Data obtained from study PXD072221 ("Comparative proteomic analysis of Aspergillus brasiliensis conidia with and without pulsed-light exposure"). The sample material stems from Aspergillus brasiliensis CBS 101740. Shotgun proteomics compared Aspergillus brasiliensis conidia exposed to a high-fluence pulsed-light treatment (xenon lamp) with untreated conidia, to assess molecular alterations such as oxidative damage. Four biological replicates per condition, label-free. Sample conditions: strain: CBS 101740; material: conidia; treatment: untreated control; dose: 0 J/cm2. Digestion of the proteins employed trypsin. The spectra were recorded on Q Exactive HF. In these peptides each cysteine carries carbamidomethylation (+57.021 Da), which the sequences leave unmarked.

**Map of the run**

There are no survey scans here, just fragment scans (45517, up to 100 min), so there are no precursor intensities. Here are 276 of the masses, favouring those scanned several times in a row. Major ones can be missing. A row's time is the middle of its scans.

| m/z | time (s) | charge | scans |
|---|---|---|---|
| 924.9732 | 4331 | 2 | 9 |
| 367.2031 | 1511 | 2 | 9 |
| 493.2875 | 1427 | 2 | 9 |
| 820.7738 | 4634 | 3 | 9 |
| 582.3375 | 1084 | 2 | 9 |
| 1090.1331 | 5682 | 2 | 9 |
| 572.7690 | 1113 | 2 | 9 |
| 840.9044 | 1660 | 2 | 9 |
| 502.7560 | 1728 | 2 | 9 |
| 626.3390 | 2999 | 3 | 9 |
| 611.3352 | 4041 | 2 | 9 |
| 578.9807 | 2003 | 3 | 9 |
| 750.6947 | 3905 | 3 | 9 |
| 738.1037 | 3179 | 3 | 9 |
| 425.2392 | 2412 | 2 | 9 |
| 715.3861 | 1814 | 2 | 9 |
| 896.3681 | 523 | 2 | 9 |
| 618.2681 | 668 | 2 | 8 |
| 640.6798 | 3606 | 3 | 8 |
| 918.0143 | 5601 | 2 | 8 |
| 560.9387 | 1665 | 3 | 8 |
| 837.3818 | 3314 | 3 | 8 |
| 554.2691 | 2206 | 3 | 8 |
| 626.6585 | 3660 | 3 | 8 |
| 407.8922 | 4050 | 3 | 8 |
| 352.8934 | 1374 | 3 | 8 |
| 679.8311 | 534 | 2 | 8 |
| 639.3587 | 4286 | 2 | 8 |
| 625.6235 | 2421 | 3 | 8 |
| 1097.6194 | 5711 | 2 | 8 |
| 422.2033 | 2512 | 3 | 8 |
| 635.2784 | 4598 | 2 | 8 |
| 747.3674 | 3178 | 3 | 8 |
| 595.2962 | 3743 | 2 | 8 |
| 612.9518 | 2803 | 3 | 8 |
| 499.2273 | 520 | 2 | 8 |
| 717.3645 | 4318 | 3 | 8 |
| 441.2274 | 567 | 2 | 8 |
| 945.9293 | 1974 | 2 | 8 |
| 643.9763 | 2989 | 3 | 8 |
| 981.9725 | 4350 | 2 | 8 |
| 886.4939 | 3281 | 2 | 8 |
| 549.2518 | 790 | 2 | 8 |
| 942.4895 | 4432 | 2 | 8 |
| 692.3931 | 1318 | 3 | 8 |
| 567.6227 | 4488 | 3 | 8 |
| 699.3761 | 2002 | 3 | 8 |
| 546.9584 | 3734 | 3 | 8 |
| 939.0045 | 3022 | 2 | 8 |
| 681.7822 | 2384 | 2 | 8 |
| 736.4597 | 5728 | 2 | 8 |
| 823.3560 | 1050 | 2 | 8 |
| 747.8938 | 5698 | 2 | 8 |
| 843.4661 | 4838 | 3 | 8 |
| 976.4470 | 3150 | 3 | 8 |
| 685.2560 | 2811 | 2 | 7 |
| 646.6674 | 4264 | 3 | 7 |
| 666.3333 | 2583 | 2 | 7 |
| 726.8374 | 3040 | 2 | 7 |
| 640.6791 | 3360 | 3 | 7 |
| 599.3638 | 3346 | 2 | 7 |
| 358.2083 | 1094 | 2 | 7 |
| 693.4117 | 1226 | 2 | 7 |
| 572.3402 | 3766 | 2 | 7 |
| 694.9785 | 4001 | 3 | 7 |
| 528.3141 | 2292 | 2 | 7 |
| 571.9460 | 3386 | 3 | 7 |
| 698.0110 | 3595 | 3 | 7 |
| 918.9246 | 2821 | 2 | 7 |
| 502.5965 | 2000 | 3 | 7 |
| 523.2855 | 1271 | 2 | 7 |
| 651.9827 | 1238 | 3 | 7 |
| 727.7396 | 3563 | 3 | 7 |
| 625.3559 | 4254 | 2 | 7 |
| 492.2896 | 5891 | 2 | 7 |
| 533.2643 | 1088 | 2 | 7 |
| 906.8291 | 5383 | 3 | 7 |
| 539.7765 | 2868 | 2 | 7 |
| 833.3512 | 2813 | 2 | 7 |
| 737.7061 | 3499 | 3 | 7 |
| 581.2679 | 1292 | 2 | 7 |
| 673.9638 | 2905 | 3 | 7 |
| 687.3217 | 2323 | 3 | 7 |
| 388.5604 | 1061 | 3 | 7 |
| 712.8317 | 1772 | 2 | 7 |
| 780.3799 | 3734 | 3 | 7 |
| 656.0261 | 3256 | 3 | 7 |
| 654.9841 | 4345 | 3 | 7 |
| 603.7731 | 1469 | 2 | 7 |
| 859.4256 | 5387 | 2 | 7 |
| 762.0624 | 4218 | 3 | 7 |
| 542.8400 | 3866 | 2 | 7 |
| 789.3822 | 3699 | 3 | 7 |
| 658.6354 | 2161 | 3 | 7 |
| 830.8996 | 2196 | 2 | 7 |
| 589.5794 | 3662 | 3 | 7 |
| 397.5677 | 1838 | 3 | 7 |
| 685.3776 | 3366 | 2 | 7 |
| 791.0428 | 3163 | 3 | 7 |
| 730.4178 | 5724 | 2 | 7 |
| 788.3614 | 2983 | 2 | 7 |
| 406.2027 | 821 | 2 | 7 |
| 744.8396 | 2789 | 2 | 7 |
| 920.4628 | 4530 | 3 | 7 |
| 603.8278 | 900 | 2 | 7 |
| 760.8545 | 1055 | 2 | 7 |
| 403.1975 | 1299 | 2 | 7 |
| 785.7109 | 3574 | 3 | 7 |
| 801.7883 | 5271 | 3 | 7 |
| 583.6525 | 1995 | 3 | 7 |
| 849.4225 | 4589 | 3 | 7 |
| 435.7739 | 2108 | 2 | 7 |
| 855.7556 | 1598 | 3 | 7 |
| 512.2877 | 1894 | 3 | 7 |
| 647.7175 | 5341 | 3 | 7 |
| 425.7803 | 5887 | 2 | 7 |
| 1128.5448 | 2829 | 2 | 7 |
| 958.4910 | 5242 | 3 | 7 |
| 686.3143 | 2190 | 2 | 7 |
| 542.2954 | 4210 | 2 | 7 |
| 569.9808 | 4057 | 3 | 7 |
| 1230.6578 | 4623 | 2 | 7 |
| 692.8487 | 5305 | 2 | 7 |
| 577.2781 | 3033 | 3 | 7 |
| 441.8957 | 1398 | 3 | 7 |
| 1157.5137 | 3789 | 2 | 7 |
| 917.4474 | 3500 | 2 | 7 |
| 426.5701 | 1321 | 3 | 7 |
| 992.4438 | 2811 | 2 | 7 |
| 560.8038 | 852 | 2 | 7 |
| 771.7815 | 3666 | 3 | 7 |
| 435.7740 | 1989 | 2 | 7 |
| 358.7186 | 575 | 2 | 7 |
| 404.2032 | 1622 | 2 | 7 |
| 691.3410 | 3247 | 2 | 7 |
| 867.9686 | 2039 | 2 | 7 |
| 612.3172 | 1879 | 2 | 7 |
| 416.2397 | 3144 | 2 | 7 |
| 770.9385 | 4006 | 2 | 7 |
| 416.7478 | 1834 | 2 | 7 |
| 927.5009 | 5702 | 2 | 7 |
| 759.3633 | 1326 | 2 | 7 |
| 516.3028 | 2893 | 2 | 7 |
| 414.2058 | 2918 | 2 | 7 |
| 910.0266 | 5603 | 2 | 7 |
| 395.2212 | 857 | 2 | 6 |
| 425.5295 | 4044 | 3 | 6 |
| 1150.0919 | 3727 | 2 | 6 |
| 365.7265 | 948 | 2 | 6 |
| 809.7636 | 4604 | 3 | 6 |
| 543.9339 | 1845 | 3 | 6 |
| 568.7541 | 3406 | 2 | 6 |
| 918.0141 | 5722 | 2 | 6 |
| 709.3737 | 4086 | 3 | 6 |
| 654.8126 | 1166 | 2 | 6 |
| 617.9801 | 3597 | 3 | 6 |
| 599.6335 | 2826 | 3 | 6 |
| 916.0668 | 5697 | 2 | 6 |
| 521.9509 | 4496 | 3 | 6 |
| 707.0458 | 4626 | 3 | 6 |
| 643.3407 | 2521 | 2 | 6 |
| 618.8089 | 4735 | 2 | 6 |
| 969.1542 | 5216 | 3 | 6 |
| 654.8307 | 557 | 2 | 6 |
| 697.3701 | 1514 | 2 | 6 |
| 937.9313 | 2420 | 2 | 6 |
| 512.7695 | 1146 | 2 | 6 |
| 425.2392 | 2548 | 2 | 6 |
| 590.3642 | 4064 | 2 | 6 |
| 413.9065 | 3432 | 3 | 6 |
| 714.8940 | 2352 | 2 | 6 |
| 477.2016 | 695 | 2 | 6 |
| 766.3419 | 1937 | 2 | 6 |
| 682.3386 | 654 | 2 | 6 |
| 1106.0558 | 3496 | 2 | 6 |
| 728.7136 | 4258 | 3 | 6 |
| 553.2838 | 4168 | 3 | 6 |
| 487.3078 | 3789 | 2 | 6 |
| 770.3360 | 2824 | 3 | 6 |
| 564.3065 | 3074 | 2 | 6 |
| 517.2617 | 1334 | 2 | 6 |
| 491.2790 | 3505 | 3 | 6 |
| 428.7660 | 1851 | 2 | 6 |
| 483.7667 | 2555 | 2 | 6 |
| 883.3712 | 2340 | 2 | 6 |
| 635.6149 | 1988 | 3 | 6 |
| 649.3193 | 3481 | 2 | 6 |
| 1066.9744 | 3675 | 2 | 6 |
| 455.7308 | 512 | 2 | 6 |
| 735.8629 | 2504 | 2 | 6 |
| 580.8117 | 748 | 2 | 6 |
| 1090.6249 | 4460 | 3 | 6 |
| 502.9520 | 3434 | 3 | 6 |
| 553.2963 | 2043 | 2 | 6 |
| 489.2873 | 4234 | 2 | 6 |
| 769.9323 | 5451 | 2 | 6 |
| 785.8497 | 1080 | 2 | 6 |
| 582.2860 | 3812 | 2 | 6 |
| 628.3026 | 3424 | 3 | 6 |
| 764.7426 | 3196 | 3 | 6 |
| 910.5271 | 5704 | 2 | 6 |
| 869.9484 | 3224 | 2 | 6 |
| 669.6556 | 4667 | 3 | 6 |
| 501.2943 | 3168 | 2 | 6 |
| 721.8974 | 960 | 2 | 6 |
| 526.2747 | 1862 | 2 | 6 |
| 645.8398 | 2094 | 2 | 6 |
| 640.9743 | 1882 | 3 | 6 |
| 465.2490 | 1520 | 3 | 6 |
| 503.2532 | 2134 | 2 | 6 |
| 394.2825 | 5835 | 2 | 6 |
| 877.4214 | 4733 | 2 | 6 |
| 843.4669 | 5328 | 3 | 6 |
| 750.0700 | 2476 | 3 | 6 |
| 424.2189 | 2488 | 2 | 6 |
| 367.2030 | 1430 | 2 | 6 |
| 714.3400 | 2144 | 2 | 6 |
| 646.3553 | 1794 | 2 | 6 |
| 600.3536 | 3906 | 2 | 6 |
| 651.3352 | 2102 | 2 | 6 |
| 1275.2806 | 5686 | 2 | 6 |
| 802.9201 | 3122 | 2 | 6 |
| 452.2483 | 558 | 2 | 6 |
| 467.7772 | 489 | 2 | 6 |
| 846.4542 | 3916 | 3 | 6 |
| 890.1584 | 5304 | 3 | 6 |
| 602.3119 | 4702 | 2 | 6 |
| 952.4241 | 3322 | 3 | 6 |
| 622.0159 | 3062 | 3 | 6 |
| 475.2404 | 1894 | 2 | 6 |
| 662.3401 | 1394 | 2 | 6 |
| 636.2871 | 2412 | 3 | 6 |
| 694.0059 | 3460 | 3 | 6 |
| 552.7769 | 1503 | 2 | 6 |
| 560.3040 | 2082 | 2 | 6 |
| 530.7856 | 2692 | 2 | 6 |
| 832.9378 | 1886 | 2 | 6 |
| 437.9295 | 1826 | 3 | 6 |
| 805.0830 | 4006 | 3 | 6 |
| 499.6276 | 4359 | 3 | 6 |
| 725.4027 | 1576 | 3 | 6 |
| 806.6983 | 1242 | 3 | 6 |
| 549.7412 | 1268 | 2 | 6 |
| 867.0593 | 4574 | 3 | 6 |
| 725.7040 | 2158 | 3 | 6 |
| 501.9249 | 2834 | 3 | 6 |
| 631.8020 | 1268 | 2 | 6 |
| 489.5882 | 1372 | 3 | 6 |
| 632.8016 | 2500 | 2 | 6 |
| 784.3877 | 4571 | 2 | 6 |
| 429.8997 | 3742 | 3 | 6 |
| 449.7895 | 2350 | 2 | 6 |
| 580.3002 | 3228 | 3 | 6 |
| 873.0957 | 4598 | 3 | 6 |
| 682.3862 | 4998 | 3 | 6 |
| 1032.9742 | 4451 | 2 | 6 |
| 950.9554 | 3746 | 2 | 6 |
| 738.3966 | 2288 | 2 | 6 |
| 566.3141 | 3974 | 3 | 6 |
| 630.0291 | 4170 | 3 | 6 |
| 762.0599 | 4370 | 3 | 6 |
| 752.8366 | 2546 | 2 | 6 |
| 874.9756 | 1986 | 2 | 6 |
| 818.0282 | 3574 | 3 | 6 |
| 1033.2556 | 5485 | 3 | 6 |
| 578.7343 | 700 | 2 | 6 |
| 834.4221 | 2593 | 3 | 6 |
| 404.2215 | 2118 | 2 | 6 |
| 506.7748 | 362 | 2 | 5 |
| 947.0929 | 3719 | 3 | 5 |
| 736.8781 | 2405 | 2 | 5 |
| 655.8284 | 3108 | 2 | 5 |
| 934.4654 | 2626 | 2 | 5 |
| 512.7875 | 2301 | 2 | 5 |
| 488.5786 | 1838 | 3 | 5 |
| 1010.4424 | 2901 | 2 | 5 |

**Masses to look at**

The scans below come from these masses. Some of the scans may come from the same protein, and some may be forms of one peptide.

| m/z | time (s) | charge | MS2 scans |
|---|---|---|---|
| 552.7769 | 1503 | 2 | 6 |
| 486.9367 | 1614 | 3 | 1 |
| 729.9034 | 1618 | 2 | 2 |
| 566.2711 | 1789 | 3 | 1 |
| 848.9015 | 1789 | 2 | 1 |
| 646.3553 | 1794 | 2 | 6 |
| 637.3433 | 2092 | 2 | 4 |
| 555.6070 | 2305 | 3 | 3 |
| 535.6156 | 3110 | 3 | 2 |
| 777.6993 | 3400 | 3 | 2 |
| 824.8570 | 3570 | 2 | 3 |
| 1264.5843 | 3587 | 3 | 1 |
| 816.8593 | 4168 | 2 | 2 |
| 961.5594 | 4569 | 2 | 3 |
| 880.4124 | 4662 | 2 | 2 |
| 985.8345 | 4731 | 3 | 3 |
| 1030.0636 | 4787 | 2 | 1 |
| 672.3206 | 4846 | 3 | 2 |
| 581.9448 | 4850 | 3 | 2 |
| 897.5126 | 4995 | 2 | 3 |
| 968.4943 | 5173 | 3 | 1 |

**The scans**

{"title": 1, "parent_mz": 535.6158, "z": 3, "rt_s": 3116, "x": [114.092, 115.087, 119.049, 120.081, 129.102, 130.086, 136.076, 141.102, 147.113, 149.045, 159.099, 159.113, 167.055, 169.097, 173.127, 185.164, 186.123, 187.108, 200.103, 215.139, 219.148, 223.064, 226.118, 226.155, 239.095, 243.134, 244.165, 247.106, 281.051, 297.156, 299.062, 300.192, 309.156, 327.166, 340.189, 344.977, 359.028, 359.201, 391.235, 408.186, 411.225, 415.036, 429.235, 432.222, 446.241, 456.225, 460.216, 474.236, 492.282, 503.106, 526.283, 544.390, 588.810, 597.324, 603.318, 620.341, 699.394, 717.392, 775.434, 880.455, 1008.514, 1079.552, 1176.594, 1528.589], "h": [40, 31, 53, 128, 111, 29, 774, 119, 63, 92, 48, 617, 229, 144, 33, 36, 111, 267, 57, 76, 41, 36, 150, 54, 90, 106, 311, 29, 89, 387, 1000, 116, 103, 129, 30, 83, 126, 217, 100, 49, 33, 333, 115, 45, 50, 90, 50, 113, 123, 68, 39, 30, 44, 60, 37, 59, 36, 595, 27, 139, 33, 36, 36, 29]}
Candidate: SVLEPAQYPQTFPK
Reliability: 99%
Source protein: Cholesterol oxidase (ASPBRDRAFT_204420, A0A1L9URA2)
Fragment assignments: {"imm. F": 120.08, "y1-H2O": 129.10, "y1-NH3": 130.09, "imm. Y": 136.08, "y1": 147.11, "a2": 159.11, "b2-H2O": 169.10, "b2": 187.11, "internal AQ": 200.10, "internal LE-CO": 215.14, "internal PQ": 226.12, "y2-H2O": 226.16, "internal LE": 243.13, "y2": 244.17, "internal PAQ": 297.16, "b3": 300.19, "internal PQT-H2O": 309.16, "internal PQT": 327.17, "internal LEP": 340.19, "y6²⁺": 359.20, "y3": 391.24, "b4-H2O": 411.23, "b4": 429.24, "y7-NH3²⁺": 432.22, "internal PAQY": 460.22, "internal PQTF": 474.24, "y4": 492.28, "b5": 526.28, "y10²⁺": 588.81, "b6": 597.32, "y5-NH3": 603.32, "y5": 620.34, "y6": 717.39, "y7": 880.46, "y8": 1008.51, "y9": 1079.55, "y10": 1176.59}

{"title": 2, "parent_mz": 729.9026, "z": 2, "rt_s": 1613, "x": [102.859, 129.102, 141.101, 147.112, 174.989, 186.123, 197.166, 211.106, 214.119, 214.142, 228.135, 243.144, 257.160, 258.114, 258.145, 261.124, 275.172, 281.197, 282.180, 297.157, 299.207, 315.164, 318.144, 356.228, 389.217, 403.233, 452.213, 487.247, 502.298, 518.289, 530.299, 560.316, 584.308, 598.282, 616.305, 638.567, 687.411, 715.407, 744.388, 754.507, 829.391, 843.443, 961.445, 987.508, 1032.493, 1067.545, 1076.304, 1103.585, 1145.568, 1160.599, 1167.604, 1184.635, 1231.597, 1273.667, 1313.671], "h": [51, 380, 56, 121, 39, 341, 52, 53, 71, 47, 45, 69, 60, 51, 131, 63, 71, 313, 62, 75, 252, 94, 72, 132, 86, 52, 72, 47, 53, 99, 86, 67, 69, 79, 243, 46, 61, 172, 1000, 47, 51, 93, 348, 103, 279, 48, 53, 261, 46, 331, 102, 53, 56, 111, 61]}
Candidate: GKLGPYVPEGSVQK
Reliability: 99%
Source protein: Cholesterol oxidase (ASPBRDRAFT_204420, A0A1L9URA2)
Fragment assignments: {"y1-H2O": 129.10, "y1": 147.11, "b2": 186.12, "internal VQ": 228.14, "y2-H2O": 257.16, "y2-NH3": 258.15, "internal PY": 261.12, "y2": 275.17, "b3-H2O": 281.20, "b3-NH3": 282.18, "internal SVQ-H2O": 297.16, "b3": 299.21, "internal SVQ": 315.16, "internal GPY": 318.14, "b4": 356.23, "y5": 518.29, "b12-NH3²⁺": 584.31, "internal PEGSVQ": 598.28, "b7": 715.41, "y7": 744.39, "y8": 843.44, "b11-H2O": 1067.55, "y10": 1103.59, "y11": 1160.60, "b12-NH3": 1167.60, "b12": 1184.64, "y12": 1273.67}

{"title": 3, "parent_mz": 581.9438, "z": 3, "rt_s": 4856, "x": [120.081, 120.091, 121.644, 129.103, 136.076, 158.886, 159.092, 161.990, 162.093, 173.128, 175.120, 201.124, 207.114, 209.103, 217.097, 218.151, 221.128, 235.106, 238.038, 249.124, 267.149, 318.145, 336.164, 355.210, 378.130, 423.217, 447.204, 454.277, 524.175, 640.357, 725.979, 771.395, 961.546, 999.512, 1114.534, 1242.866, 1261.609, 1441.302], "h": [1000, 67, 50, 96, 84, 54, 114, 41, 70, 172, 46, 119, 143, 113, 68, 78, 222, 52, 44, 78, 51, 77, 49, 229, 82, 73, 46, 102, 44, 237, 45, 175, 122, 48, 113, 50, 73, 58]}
Candidate: FSTFFDDLMWVHAK
Reliability: 99%
Source protein: Cholesterol oxidase (ASPBRDRAFT_204420, A0A1L9URA2)
Fragment assignments: {"imm. F": 120.08, "y1-H2O": 129.10, "imm. W": 159.09, "y2-NH3": 201.12, "a2": 207.11, "internal HA": 209.10, "b2-H2O": 217.10, "y2": 218.15, "internal TF-CO": 221.13, "b2": 235.11, "internal TF": 249.12, "b3-H2O": 318.15, "y3": 355.21, "internal FDD": 378.13, "internal WVH": 423.22, "y4": 454.28, "y5": 640.36, "y6": 771.40, "y8": 999.51, "y9": 1114.53, "y10": 1261.61}

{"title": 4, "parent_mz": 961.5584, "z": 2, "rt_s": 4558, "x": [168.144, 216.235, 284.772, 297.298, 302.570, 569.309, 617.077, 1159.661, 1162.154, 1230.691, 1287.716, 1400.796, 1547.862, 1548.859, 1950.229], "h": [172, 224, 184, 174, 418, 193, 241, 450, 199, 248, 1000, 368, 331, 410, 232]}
Candidate: KFVFLGAGSIGTTEILLR
Reliability: 90%
Source protein: Cholesterol oxidase (ASPBRDRAFT_204420, A0A1L9URA2)
Fragment assignments: {"y11": 1159.66, "y12": 1230.69, "y13": 1287.72, "y14": 1400.80, "y15": 1547.86, "y15 13C": 1548.86}

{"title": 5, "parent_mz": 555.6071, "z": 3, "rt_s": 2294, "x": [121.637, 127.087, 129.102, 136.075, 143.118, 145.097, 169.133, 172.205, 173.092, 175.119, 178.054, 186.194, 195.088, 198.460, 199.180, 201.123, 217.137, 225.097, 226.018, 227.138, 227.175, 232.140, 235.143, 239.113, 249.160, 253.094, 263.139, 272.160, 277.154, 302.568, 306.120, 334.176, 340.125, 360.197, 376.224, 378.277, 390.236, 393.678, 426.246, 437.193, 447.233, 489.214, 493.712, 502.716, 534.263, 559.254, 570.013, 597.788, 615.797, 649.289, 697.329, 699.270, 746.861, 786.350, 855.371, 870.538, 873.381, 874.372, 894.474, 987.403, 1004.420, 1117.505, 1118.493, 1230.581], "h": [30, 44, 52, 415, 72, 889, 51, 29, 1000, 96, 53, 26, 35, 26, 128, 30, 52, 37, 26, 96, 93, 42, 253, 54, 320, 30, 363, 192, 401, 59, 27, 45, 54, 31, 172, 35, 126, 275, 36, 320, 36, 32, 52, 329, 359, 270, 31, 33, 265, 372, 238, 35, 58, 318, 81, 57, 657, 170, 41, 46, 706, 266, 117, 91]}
Candidate: TAVYLIMSHDSSQGR
Reliability: 99%
Source protein: Cholesterol oxidase (ASPBRDRAFT_204420, A0A1L9URA2)
Fragment assignments: {"imm. Y": 136.08, "a2": 145.10, "b2": 173.09, "y1": 175.12, "internal LI-CO": 199.18, "internal SH": 225.10, "internal LI": 227.18, "y2": 232.14, "internal VY-CO": 235.14, "internal YL-CO": 249.16, "internal HD": 253.09, "internal VY": 263.14, "b3": 272.16, "internal YL": 277.15, "internal AVY": 334.18, "internal SHD": 340.13, "y3": 360.20, "internal VYL": 376.22, "internal YLI": 390.24, "y7²⁺": 393.68, "y8²⁺": 437.19, "y4": 447.23, "y9-H2O²⁺": 493.71, "y9²⁺": 502.72, "y5": 534.26, "y10²⁺": 559.25, "y11²⁺": 615.80, "y6": 649.29, "y12²⁺": 697.33, "y13²⁺": 746.86, "y7": 786.35, "y8-H2O": 855.37, "y8": 873.38, "y9-NH3": 987.40, "y9": 1004.42, "y10": 1117.51, "y11": 1230.58}

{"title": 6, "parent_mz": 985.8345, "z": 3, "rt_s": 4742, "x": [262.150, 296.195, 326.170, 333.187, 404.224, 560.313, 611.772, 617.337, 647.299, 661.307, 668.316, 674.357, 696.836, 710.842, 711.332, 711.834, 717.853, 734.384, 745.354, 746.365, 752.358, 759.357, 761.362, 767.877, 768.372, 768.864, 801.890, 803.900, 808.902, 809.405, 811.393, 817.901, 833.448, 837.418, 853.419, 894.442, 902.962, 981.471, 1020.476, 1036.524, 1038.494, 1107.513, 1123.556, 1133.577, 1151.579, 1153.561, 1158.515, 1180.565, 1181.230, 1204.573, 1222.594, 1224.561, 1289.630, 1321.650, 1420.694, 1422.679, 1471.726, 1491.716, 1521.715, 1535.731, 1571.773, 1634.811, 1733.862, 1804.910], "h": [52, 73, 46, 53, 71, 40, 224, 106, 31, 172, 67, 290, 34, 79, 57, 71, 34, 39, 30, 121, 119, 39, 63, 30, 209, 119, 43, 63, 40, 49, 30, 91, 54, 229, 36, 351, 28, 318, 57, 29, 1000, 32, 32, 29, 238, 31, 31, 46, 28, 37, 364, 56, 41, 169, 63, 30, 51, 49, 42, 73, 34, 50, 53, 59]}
Candidate: ISLPVELM(ox)RDSYDVVAIGSGYGGGVAASR
Reliability: 99%
Source protein: Cholesterol oxidase (ASPBRDRAFT_204420, A0A1L9URA2)
Fragment assignments: {"y2": 262.15, "b3-H2O": 296.20, "internal PVE": 326.17, "y3": 333.19, "y4": 404.22, "y6": 560.31, "y7": 617.34, "y8": 674.36, "b13-H2O²⁺": 759.36, "b13²⁺": 768.37, "b14-H2O²⁺": 808.90, "b14-H2O²⁺ 13C": 809.41, "b14²⁺": 817.90, "y9": 837.42, "y10": 894.44, "b16²⁺": 902.96, "y11": 981.47, "y12-H2O": 1020.48, "y12": 1038.49, "y13-H2O": 1133.58, "y13": 1151.58, "y26²⁺": 1321.65, "b12": 1420.69, "b13": 1535.73, "b14": 1634.81, "b15": 1733.86, "b16": 1804.91}

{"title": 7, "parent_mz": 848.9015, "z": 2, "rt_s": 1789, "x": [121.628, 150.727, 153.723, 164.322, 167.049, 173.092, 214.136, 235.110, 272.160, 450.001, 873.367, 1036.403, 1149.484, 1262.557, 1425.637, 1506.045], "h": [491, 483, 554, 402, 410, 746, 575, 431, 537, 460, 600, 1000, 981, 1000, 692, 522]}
Candidate: TAVYLIM(diox)SHDSSQGR
Reliability: 40%
Runners-up: none of these, probability 60%
Source protein: Cholesterol oxidase (ASPBRDRAFT_204420, A0A1L9URA2), if the peptide is right
Fragment assignments: {"b2": 173.09, "b3": 272.16, "y8": 873.37, "y9": 1036.40, "y10": 1149.48, "y11": 1262.56, "y12": 1425.64}

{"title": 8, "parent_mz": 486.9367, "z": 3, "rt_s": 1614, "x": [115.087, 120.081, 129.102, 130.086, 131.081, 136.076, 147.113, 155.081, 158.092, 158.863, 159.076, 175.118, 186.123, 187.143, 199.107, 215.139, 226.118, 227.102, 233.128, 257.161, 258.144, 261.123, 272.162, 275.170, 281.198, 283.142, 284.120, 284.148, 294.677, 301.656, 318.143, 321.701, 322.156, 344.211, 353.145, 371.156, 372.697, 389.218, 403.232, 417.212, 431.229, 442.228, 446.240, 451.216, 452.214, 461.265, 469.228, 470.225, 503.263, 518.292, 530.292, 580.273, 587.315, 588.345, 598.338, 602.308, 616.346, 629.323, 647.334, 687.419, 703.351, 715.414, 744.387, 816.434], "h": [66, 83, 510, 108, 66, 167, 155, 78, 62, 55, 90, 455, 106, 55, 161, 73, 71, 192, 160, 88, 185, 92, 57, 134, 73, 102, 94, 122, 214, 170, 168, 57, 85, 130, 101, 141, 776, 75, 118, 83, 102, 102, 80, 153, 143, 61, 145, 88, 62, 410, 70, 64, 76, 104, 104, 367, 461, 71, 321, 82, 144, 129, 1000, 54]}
The same neutral mass as scan 2, in a different charge state and at about the same time. Shared peaks include scan 2's b2, b7, y1, y2, y5 and y7.
Candidate: GKLGPYVPEGSVQK
Reliability: 99%
Source protein: Cholesterol oxidase (ASPBRDRAFT_204420, A0A1L9URA2)
Fragment assignments: {"y1-H2O": 129.10, "y1-NH3": 130.09, "imm. Y": 136.08, "y1": 147.11, "internal GP": 155.08, "b2": 186.12, "internal PE-CO": 199.11, "internal PE": 227.10, "internal PY-CO": 233.13, "y2-H2O": 257.16, "y2-NH3": 258.14, "internal PY": 261.12, "y2": 275.17, "b3-H2O": 281.20, "internal GPY": 318.14, "internal PEGS": 371.16, "y7²⁺": 372.70, "internal GPYV": 417.21, "internal LGPY": 431.23, "internal PEGSV": 470.23, "y5": 518.29, "a6": 588.35, "b6-H2O": 598.34, "b6": 616.35, "y6-H2O": 629.32, "y6": 647.33, "a7": 687.42, "b7": 715.41, "y7": 744.39}
Another precursor seems to contribute: SALTPCGIR, charge 2, m/z 487.76; its peaks: b2 159.08, y1 175.12, b3 272.16, y5 602.31, y6 703.35, y7 816.43

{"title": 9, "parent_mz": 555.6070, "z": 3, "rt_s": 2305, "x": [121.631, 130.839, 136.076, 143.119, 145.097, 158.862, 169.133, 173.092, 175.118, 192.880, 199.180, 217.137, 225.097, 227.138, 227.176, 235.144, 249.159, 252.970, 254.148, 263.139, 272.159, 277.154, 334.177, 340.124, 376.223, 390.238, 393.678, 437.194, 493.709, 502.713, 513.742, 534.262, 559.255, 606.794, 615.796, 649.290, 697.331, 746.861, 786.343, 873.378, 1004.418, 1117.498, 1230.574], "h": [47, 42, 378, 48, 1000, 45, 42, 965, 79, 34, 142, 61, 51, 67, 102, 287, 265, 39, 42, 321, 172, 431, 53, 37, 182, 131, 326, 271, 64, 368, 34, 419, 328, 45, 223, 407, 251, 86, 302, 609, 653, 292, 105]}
Same precursor as scan 5 and at about the same time. The peaks in common include scan 5's y9, y9²⁺, y10, y10²⁺, y11, y11²⁺, y12²⁺ and y13²⁺.
Candidate: TAVYLIMSHDSSQGR
Reliability: 99%
Source protein: Cholesterol oxidase (ASPBRDRAFT_204420, A0A1L9URA2)
Fragment assignments: {"imm. Y": 136.08, "a2": 145.10, "b2": 173.09, "y1": 175.12, "internal LI-CO": 199.18, "internal SH": 225.10, "internal LI": 227.18, "internal VY-CO": 235.14, "internal YL-CO": 249.16, "b3-H2O": 254.15, "internal VY": 263.14, "b3": 272.16, "internal YL": 277.15, "internal AVY": 334.18, "internal SHD": 340.12, "internal VYL": 376.22, "internal YLI": 390.24, "y7²⁺": 393.68, "y8²⁺": 437.19, "y9-H2O²⁺": 493.71, "y9²⁺": 502.71, "y5": 534.26, "y10²⁺": 559.26, "y11-H2O²⁺": 606.79, "y11²⁺": 615.80, "y6": 649.29, "y12²⁺": 697.33, "y13²⁺": 746.86, "y7": 786.34, "y8": 873.38, "y9": 1004.42, "y10": 1117.50, "y11": 1230.57}

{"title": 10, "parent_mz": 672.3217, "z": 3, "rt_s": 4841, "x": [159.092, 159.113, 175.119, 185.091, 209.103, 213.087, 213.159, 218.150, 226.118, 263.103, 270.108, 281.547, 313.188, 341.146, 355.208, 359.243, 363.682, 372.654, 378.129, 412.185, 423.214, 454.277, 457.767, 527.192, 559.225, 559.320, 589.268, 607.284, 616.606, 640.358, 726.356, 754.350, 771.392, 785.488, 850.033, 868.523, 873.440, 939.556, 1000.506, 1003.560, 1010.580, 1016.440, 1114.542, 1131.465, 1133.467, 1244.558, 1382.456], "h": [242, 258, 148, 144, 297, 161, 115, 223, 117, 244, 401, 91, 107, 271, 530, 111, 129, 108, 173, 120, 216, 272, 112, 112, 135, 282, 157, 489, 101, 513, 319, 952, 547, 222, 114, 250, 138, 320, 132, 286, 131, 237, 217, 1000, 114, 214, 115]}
Relative to scan 3, the neutral mass is about 271.13 Da heavier. The peaks in common include that scan's y2, y3, y4, y5, y6 and y9.
Candidate: DRFSTFFDDLMWVHAK
Reliability: 99%
Source protein: Cholesterol oxidase (ASPBRDRAFT_204420, A0A1L9URA2)
Fragment assignments: {"imm. W": 159.09, "internal HA": 209.10, "y2": 218.15, "internal FD": 263.10, "y3": 355.21, "internal FDD": 378.13, "internal WVH": 423.21, "y4": 454.28, "b5-H2O": 589.27, "b5": 607.28, "y5": 640.36, "a6": 726.36, "b6": 754.35, "y6": 771.39, "b8": 1016.44, "y9": 1114.54, "b9": 1131.47, "b10": 1244.56}
Another precursor seems to contribute: DPGAAM(ox)ILAELAR, charge 2, m/z 672.35; its peaks: y1 175.12, b2 213.09, b3 270.11, b4 341.15, y3 359.24, b5 412.19, y5 559.32, y7 785.49, y9 1003.56

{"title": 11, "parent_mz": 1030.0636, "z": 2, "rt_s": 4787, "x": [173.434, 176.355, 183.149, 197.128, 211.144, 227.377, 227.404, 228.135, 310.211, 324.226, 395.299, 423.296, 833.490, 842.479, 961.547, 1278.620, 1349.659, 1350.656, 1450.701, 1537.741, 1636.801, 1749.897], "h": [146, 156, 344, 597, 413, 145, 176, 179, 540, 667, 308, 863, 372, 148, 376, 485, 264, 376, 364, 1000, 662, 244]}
Candidate: VPIIVSTASDDQPLFSITR
Reliability: 90%
Source protein: Glucose-6-phosphate 1-epimerase (ASPBRDRAFT_55782, A0A1L9UHH0)
Fragment assignments: {"internal PI-CO": 183.15, "b2": 197.13, "internal PI": 211.14, "b3": 310.21, "internal PII": 324.23, "a4": 395.30, "b4": 423.30, "y7": 833.49, "y8": 961.55, "y11": 1278.62, "y12": 1349.66, "y12 13C": 1350.66, "y13": 1450.70, "y14": 1537.74, "y15": 1636.80, "y16": 1749.90}

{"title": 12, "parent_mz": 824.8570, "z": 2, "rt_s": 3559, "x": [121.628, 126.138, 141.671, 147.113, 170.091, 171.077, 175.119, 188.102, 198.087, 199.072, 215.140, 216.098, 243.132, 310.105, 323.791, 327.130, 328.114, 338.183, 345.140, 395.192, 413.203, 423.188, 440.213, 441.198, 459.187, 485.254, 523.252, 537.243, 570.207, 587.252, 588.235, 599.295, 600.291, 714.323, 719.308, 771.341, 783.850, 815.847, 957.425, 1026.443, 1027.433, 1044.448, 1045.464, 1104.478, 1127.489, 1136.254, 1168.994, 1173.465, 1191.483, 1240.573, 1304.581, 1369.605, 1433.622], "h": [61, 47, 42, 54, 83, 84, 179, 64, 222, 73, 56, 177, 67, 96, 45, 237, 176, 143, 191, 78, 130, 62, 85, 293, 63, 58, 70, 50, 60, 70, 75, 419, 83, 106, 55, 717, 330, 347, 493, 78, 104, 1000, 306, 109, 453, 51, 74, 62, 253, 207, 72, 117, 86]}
Candidate: QSELM(ox)SWGDNFYR
Reliability: 99%
Source protein: Cholesterol oxidase (ASPBRDRAFT_204420, A0A1L9URA2)
Fragment assignments: {"y1": 175.12, "a2": 188.10, "b2-H2O": 198.09, "b2-NH3": 199.07, "internal EL-CO": 215.14, "b2": 216.10, "internal EL": 243.13, "b3-H2O": 327.13, "b3-NH3": 328.11, "y2": 338.18, "b3": 345.14, "b4-H2O": 440.21, "b4-NH3": 441.20, "y3": 485.25, "b5-H2O": 587.25, "b5-NH3": 588.24, "y4": 599.30, "y5": 714.32, "y6": 771.34, "precursor-H2O²⁺": 815.85, "y7": 957.43, "y8-H2O": 1026.44, "y8-NH3": 1027.43, "y8": 1044.45, "y9-CH4SO": 1127.49, "y9-H2O": 1173.47, "y9": 1191.48, "y10-CH4SO": 1240.57, "y10": 1304.58, "y11": 1433.62}

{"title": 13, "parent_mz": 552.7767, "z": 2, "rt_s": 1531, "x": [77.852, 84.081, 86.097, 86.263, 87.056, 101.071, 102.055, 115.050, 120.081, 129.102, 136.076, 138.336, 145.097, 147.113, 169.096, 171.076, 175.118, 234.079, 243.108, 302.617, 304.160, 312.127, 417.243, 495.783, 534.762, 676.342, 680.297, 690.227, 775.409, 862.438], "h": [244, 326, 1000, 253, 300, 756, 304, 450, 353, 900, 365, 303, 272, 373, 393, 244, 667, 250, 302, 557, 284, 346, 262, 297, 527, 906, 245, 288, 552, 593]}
Candidate: GGQSVCVLER
Reliability: 99%
Source protein: Cholesterol oxidase (ASPBRDRAFT_204420, A0A1L9URA2)
Fragment assignments: {"imm. L/I": 86.10, "a2": 87.06, "imm. Q": 101.07, "imm. E": 102.06, "b2": 115.05, "y1": 175.12, "b3": 243.11, "y2": 304.16, "b4-H2O": 312.13, "y3": 417.24, "y5": 676.34, "y6": 775.41, "y7": 862.44}

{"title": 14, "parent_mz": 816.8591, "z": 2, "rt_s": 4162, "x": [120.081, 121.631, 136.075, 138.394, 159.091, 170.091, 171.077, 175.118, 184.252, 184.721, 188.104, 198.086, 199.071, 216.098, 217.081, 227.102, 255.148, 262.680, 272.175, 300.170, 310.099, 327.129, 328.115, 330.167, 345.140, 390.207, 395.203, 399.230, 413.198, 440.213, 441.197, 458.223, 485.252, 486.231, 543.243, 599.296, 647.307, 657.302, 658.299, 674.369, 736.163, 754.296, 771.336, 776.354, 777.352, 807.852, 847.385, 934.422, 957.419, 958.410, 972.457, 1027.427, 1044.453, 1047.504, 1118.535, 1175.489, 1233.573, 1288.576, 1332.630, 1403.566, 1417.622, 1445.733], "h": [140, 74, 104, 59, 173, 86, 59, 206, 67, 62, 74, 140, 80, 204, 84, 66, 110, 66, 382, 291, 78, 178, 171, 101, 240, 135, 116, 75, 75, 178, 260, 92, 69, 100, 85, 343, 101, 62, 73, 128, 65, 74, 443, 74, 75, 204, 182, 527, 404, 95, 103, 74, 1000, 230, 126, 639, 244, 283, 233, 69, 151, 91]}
Against scan 12, the neutral mass is about 16.00 Da lighter. Shared peaks include scan 12's b2, b3, y1, y3, y4, y6, y7 and y8. Moved by the same mass: scan 12's y9 to 1175.49, y10 to 1288.58, y11 to 1417.62.
Candidate: QSELMSWGDNFYR
Reliability: 99%
Source protein: Cholesterol oxidase (ASPBRDRAFT_204420, A0A1L9URA2)
Fragment assignments: {"imm. F": 120.08, "imm. Y": 136.08, "imm. W": 159.09, "y1": 175.12, "a2": 188.10, "b2-H2O": 198.09, "b2-NH3": 199.07, "b2": 216.10, "internal SE": 217.08, "b3-H2O": 327.13, "b3-NH3": 328.12, "internal SEL": 330.17, "b3": 345.14, "b4-H2O": 440.21, "b4-NH3": 441.20, "b4": 458.22, "y3": 485.25, "y4": 599.30, "y6": 771.34, "precursor-H2O²⁺": 807.85, "y7": 957.42, "y8-NH3": 1027.43, "y8": 1044.45, "y9": 1175.49, "y10": 1288.58, "y11": 1417.62}

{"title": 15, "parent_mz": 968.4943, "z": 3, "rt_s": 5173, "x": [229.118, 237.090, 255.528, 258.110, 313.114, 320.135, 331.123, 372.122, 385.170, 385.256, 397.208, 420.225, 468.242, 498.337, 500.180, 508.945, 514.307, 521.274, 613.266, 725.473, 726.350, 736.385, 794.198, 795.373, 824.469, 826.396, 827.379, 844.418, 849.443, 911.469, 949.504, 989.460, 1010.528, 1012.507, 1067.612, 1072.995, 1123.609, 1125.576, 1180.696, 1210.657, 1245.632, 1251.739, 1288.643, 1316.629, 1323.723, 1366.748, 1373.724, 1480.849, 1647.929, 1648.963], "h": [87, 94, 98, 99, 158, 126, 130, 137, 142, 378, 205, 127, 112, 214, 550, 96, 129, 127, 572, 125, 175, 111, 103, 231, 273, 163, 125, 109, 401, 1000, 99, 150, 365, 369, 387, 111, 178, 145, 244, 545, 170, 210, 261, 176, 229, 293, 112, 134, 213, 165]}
Candidate: DNTVEATLPTGESVTVYLYGATVTSWK via the M+1 peak
Reliability: 90%
Source protein: Glucose-6-phosphate 1-epimerase (ASPBRDRAFT_55782, A0A1L9UHH0)
Fragment assignments: {"b3-H2O": 313.11, "b3": 331.12, "internal PTGE": 385.17, "y3": 420.23, "y4": 521.27, "y13-NH3²⁺": 736.39, "b8-H2O": 826.40, "b8-NH3": 827.38, "b8": 844.42, "y8": 849.44, "y9": 1012.51, "y10": 1125.58, "y11": 1288.64}

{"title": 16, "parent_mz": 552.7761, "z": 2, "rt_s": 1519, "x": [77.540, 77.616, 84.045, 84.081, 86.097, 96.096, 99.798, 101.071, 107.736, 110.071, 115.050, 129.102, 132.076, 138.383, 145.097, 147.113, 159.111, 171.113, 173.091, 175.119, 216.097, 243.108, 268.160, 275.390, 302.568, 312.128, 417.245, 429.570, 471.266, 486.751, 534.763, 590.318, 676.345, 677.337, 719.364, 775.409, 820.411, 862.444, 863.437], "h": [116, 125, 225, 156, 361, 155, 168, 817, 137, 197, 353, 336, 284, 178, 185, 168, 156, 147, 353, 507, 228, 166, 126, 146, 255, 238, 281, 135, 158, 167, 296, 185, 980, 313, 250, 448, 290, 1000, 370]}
The same precursor as scan 13 and at about the same time. Shared peaks include that scan's b2, b3, y1, y3, y5, y6 and y7.
Candidate: GGQSVCVLER
Reliability: 99%
Source protein: Cholesterol oxidase (ASPBRDRAFT_204420, A0A1L9URA2)
Fragment assignments: {"imm. E-H2O": 84.05, "imm. L/I": 86.10, "imm. Q": 101.07, "b2": 115.05, "y1": 175.12, "internal QS": 216.10, "b3": 243.11, "b4-H2O": 312.13, "y3": 417.25, "y8-H2O²⁺": 486.75, "y5": 676.35, "y6": 775.41, "y7": 862.44}

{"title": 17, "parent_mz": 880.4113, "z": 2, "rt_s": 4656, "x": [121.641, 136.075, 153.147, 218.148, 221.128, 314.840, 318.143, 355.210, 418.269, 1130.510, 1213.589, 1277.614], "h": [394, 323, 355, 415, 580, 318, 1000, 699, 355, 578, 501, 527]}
Compared with scan 3, this peptide measures about 16.00 Da heavier. Recurring here: that scan's y2 and y3. Shifted by that mass: scan 3's y9 to 1130.51, y10 to 1277.61.
Candidate: FSTFFDDLM(ox)WVHAK
Reliability: 90%
Source protein: Cholesterol oxidase (ASPBRDRAFT_204420, A0A1L9URA2)
Fragment assignments: {"y2": 218.15, "b3-H2O": 318.14, "y3": 355.21, "y9": 1130.51, "y10": 1277.61}

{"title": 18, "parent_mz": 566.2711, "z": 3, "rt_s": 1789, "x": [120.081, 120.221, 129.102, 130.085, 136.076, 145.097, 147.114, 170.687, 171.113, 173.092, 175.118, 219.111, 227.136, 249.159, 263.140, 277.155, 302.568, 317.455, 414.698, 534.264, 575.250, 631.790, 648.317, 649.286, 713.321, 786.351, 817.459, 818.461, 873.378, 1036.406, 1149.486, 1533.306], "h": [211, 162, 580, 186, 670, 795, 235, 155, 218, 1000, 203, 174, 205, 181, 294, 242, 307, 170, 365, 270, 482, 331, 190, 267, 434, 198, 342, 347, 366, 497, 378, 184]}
Compared with scan 5, this peptide measures about 31.99 Da heavier. Recurring here: scan 5's b2, y1, y5, y6, y7 and y8. Moved by the same mass, divided by the ion's charge: that scan's y9 to 1036.41, y10 to 1149.49, y10²⁺ to 575.25, y11²⁺ to 631.79, y12²⁺ to 713.32.
Candidate: TAVYLIM(diox)SHDSSQGR
Reliability: 90%
Source protein: Cholesterol oxidase (ASPBRDRAFT_204420, A0A1L9URA2)
Fragment assignments: {"imm. Y": 136.08, "a2": 145.10, "internal AV": 171.11, "b2": 173.09, "y1": 175.12, "internal YL-CO": 249.16, "internal YL": 277.16, "y5": 534.26, "y10²⁺": 575.25, "y11²⁺": 631.79, "y6": 649.29, "y12²⁺": 713.32, "y7": 786.35, "y8": 873.38, "y9": 1036.41, "y10": 1149.49}

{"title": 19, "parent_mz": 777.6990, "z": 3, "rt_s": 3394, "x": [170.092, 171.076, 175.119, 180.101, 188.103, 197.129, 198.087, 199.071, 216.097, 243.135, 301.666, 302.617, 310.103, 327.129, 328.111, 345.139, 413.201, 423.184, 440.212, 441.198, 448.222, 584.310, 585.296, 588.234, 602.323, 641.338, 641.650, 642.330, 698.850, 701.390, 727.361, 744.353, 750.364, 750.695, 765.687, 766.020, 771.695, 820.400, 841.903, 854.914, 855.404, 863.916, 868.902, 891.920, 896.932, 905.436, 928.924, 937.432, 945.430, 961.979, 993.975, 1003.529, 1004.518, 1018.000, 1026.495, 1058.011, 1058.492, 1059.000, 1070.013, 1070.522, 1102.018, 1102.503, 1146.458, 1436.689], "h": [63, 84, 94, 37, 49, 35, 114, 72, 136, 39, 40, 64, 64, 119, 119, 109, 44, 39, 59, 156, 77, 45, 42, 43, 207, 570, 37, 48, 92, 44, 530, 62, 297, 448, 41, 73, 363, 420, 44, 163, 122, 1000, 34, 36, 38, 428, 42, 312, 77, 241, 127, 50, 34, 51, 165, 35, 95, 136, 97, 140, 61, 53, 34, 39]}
Against scan 12, the neutral mass is about 682.38 Da heavier. The peaks in common include scan 12's b2, b3 and y1.
Candidate: QSELM(ox)SWGDNFYRVPQTTR
Reliability: 99%
Source protein: Cholesterol oxidase (ASPBRDRAFT_204420, A0A1L9URA2)
Fragment assignments: {"y1": 175.12, "a2": 188.10, "internal VP": 197.13, "b2-H2O": 198.09, "b2-NH3": 199.07, "b2": 216.10, "internal EL": 243.14, "y5²⁺": 301.67, "b3-H2O": 327.13, "b3-NH3": 328.11, "b3": 345.14, "b4-H2O": 440.21, "b4-NH3": 441.20, "y9²⁺": 584.31, "y5-NH3": 585.30, "b5-NH3": 588.23, "y5": 602.32, "y10²⁺": 641.34, "y11²⁺": 698.85, "y6": 701.39, "y12²⁺": 727.36, "precursor-H2O³⁺": 771.70, "y13²⁺": 820.40, "y14-H2O²⁺": 854.91, "y14-NH3²⁺": 855.40, "y14²⁺": 863.92, "y15-CH4SO²⁺": 905.44, "y15-NH3²⁺": 928.92, "y15²⁺": 937.43, "y16-CH4SO²⁺": 961.98, "y16²⁺": 993.98, "y8-NH3": 1003.53, "y17-CH4SO²⁺": 1026.50, "y17²⁺": 1058.49, "y17²⁺ 13C": 1059.00, "y18-CH4SO²⁺": 1070.01, "y18-CH4SO²⁺ 13C": 1070.52, "y18²⁺": 1102.02, "b10-H2O": 1146.46, "y12-NH3": 1436.69}

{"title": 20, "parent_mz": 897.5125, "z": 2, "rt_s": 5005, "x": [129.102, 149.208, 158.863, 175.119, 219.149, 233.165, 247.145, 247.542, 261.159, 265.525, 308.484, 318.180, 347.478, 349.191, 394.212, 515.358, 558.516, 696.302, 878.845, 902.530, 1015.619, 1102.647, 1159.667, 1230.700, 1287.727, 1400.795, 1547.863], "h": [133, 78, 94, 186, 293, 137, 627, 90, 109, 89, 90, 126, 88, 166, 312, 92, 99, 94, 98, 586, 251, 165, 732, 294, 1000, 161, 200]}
Compared with scan 4, this peptide measures about 128.09 Da lighter. Shared peaks include that scan's y11, y12, y13, y14 and y15.
Candidate: FVFLGAGSIGTTEILLR
Reliability: 99%
Source protein: Cholesterol oxidase (ASPBRDRAFT_204420, A0A1L9URA2)
Fragment assignments: {"y1": 175.12, "a2": 219.15, "internal FL-CO": 233.17, "b2": 247.15, "internal FL": 261.16, "internal FLG": 318.18, "b3": 394.21, "y8": 902.53, "y9": 1015.62, "y10": 1102.65, "y11": 1159.67, "y12": 1230.70, "y13": 1287.73, "y14": 1400.80, "y15": 1547.86}

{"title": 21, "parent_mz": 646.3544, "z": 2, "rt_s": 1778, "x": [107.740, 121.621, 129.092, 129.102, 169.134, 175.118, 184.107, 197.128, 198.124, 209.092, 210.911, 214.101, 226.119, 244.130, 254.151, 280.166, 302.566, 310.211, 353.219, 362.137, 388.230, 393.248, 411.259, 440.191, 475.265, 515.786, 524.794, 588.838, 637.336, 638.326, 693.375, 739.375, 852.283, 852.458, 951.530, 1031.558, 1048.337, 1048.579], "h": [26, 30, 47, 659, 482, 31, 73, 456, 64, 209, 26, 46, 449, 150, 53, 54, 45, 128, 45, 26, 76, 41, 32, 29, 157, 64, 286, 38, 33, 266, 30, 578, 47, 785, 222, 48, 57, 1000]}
Candidate: DKPVLTYSGVGR
Reliability: 99%
Source protein: Cholesterol oxidase (ASPBRDRAFT_204420, A0A1L9URA2)
Fragment assignments: {"internal PV-CO": 169.13, "y1": 175.12, "internal PV": 197.13, "b2-H2O": 226.12, "b2": 244.13, "internal PVL": 310.21, "y4": 388.23, "internal PVLT": 411.26, "y5": 475.27, "y10-H2O²⁺": 515.79, "y10²⁺": 524.79, "y11²⁺": 588.84, "y6": 638.33, "y7": 739.38, "y8": 852.46, "y9": 951.53, "y10-NH3": 1031.56, "y10": 1048.58}

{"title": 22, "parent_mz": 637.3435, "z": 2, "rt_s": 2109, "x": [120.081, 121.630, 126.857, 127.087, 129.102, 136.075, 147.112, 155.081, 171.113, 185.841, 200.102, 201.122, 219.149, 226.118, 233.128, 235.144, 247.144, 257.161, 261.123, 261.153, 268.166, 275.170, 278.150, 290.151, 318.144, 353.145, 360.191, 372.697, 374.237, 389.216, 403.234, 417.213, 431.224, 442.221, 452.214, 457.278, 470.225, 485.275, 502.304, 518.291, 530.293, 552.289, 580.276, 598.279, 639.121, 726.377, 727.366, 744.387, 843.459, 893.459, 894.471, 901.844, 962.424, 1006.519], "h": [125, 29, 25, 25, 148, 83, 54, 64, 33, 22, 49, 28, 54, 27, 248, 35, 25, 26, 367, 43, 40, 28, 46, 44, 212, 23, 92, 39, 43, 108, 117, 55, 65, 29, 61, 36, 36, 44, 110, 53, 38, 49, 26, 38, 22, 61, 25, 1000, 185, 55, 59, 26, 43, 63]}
Relative to scan 8, this peptide measures about 185.12 Da lighter. Shared peaks include that scan's y1, y2, y5, y7 and y7²⁺. Shifted by that mass: that scan's b6 to 431.22 (b4 here), b7 to 530.29 (b5 here).
Candidate: LGPYVPEGSVQK
Reliability: 99%
Source protein: Cholesterol oxidase (ASPBRDRAFT_204420, A0A1L9URA2)
Fragment assignments: {"internal GP-CO": 127.09, "y1-H2O": 129.10, "imm. Y": 136.08, "y1": 147.11, "internal GP": 155.08, "b2": 171.11, "internal PY-CO": 233.13, "y2-H2O": 257.16, "internal PY": 261.12, "b3": 268.17, "y2": 275.17, "internal GPY": 318.14, "internal PYV": 360.19, "y7²⁺": 372.70, "y3": 374.24, "a4": 403.23, "internal GPYV": 417.21, "b4": 431.22, "internal PEGSV": 470.23, "a5": 502.30, "y5": 518.29, "b5": 530.29, "y10²⁺": 552.29, "internal PEGSVQ": 598.28, "y7-H2O": 726.38, "y7-NH3": 727.37, "y7": 744.39, "y8": 843.46, "y9": 1006.52}

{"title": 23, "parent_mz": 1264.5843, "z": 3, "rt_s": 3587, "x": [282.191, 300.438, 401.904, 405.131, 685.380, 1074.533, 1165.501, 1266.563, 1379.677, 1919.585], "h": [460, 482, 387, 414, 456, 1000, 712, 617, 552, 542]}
Candidate: VPQTTRFEDGPNSTGVYM(ox)QASQLTGMDATGINDGSK via the M+2 peak
Reliability: 50%
Runners-up: none of these, probability 50%
Source protein: Cholesterol oxidase (ASPBRDRAFT_204420, A0A1L9URA2), if the peptide is right
Fragment assignments: {"b9": 1074.53, "y12": 1165.50, "y13": 1266.56}

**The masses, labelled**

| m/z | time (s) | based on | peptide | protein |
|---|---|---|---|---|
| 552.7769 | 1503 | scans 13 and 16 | GGQSVCVLER | Cholesterol oxidase (A0A1L9URA2) |
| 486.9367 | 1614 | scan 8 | GKLGPYVPEGSVQK | Cholesterol oxidase (A0A1L9URA2) |
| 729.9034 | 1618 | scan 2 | GKLGPYVPEGSVQK | Cholesterol oxidase (A0A1L9URA2) |
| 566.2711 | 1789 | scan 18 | TAVYLIM(diox)SHDSSQGR | Cholesterol oxidase (A0A1L9URA2) |
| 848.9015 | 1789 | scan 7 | TAVYLIM(diox)SHDSSQGR (only a guess) | Cholesterol oxidase (A0A1L9URA2), if the peptide is right |
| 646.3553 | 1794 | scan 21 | DKPVLTYSGVGR | Cholesterol oxidase (A0A1L9URA2) |
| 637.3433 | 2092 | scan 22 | LGPYVPEGSVQK | Cholesterol oxidase (A0A1L9URA2) |
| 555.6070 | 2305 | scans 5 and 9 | TAVYLIMSHDSSQGR | Cholesterol oxidase (A0A1L9URA2) |
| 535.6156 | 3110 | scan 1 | SVLEPAQYPQTFPK | Cholesterol oxidase (A0A1L9URA2) |
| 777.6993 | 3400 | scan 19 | QSELM(ox)SWGDNFYRVPQTTR | Cholesterol oxidase (A0A1L9URA2) |
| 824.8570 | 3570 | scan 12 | QSELM(ox)SWGDNFYR | Cholesterol oxidase (A0A1L9URA2) |
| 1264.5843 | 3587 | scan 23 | VPQTTRFEDGPNSTGVYM(ox)QASQLTGMDATGINDGSK via the M+2 peak (uncertain) | Cholesterol oxidase (A0A1L9URA2), if the peptide is right |
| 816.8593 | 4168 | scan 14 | QSELMSWGDNFYR | Cholesterol oxidase (A0A1L9URA2) |
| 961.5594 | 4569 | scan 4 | KFVFLGAGSIGTTEILLR | Cholesterol oxidase (A0A1L9URA2) |
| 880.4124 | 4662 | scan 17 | FSTFFDDLM(ox)WVHAK | Cholesterol oxidase (A0A1L9URA2) |
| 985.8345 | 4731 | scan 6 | ISLPVELM(ox)RDSYDVVAIGSGYGGGVAASR | Cholesterol oxidase (A0A1L9URA2) |
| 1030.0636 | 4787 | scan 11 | VPIIVSTASDDQPLFSITR | Glucose-6-phosphate 1-epimerase (A0A1L9UHH0) |
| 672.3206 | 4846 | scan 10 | DRFSTFFDDLMWVHAK | Cholesterol oxidase (A0A1L9URA2) |
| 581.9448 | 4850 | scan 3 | FSTFFDDLMWVHAK | Cholesterol oxidase (A0A1L9URA2) |
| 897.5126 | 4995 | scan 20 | FVFLGAGSIGTTEILLR | Cholesterol oxidase (A0A1L9URA2) |
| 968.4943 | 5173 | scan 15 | DNTVEATLPTGESVTVYLYGATVTSWK via the M+1 peak | Glucose-6-phosphate 1-epimerase (A0A1L9UHH0) |

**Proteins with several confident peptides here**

- Scans 1, 2, 3, 4, 5, 6, 8, 9, 10, 12, 13, 14, 16, 17, 18, 19, 20, 21 and 22: 13 peptides of Cholesterol oxidase (ASPBRDRAFT_204420, A0A1L9URA2). These scans cover residues 106-134, 138-147, 254-267, 277-295, 373-406, 518-546 and 552-563 of its 1305 residues. Scans 7 and 23 may belong here too.
- Scans 11 and 15: 2 peptides of Glucose-6-phosphate 1-epimerase (ASPBRDRAFT_55782, A0A1L9UHH0). These scans cover residues 25-51 and 241-259 of its 320 residues.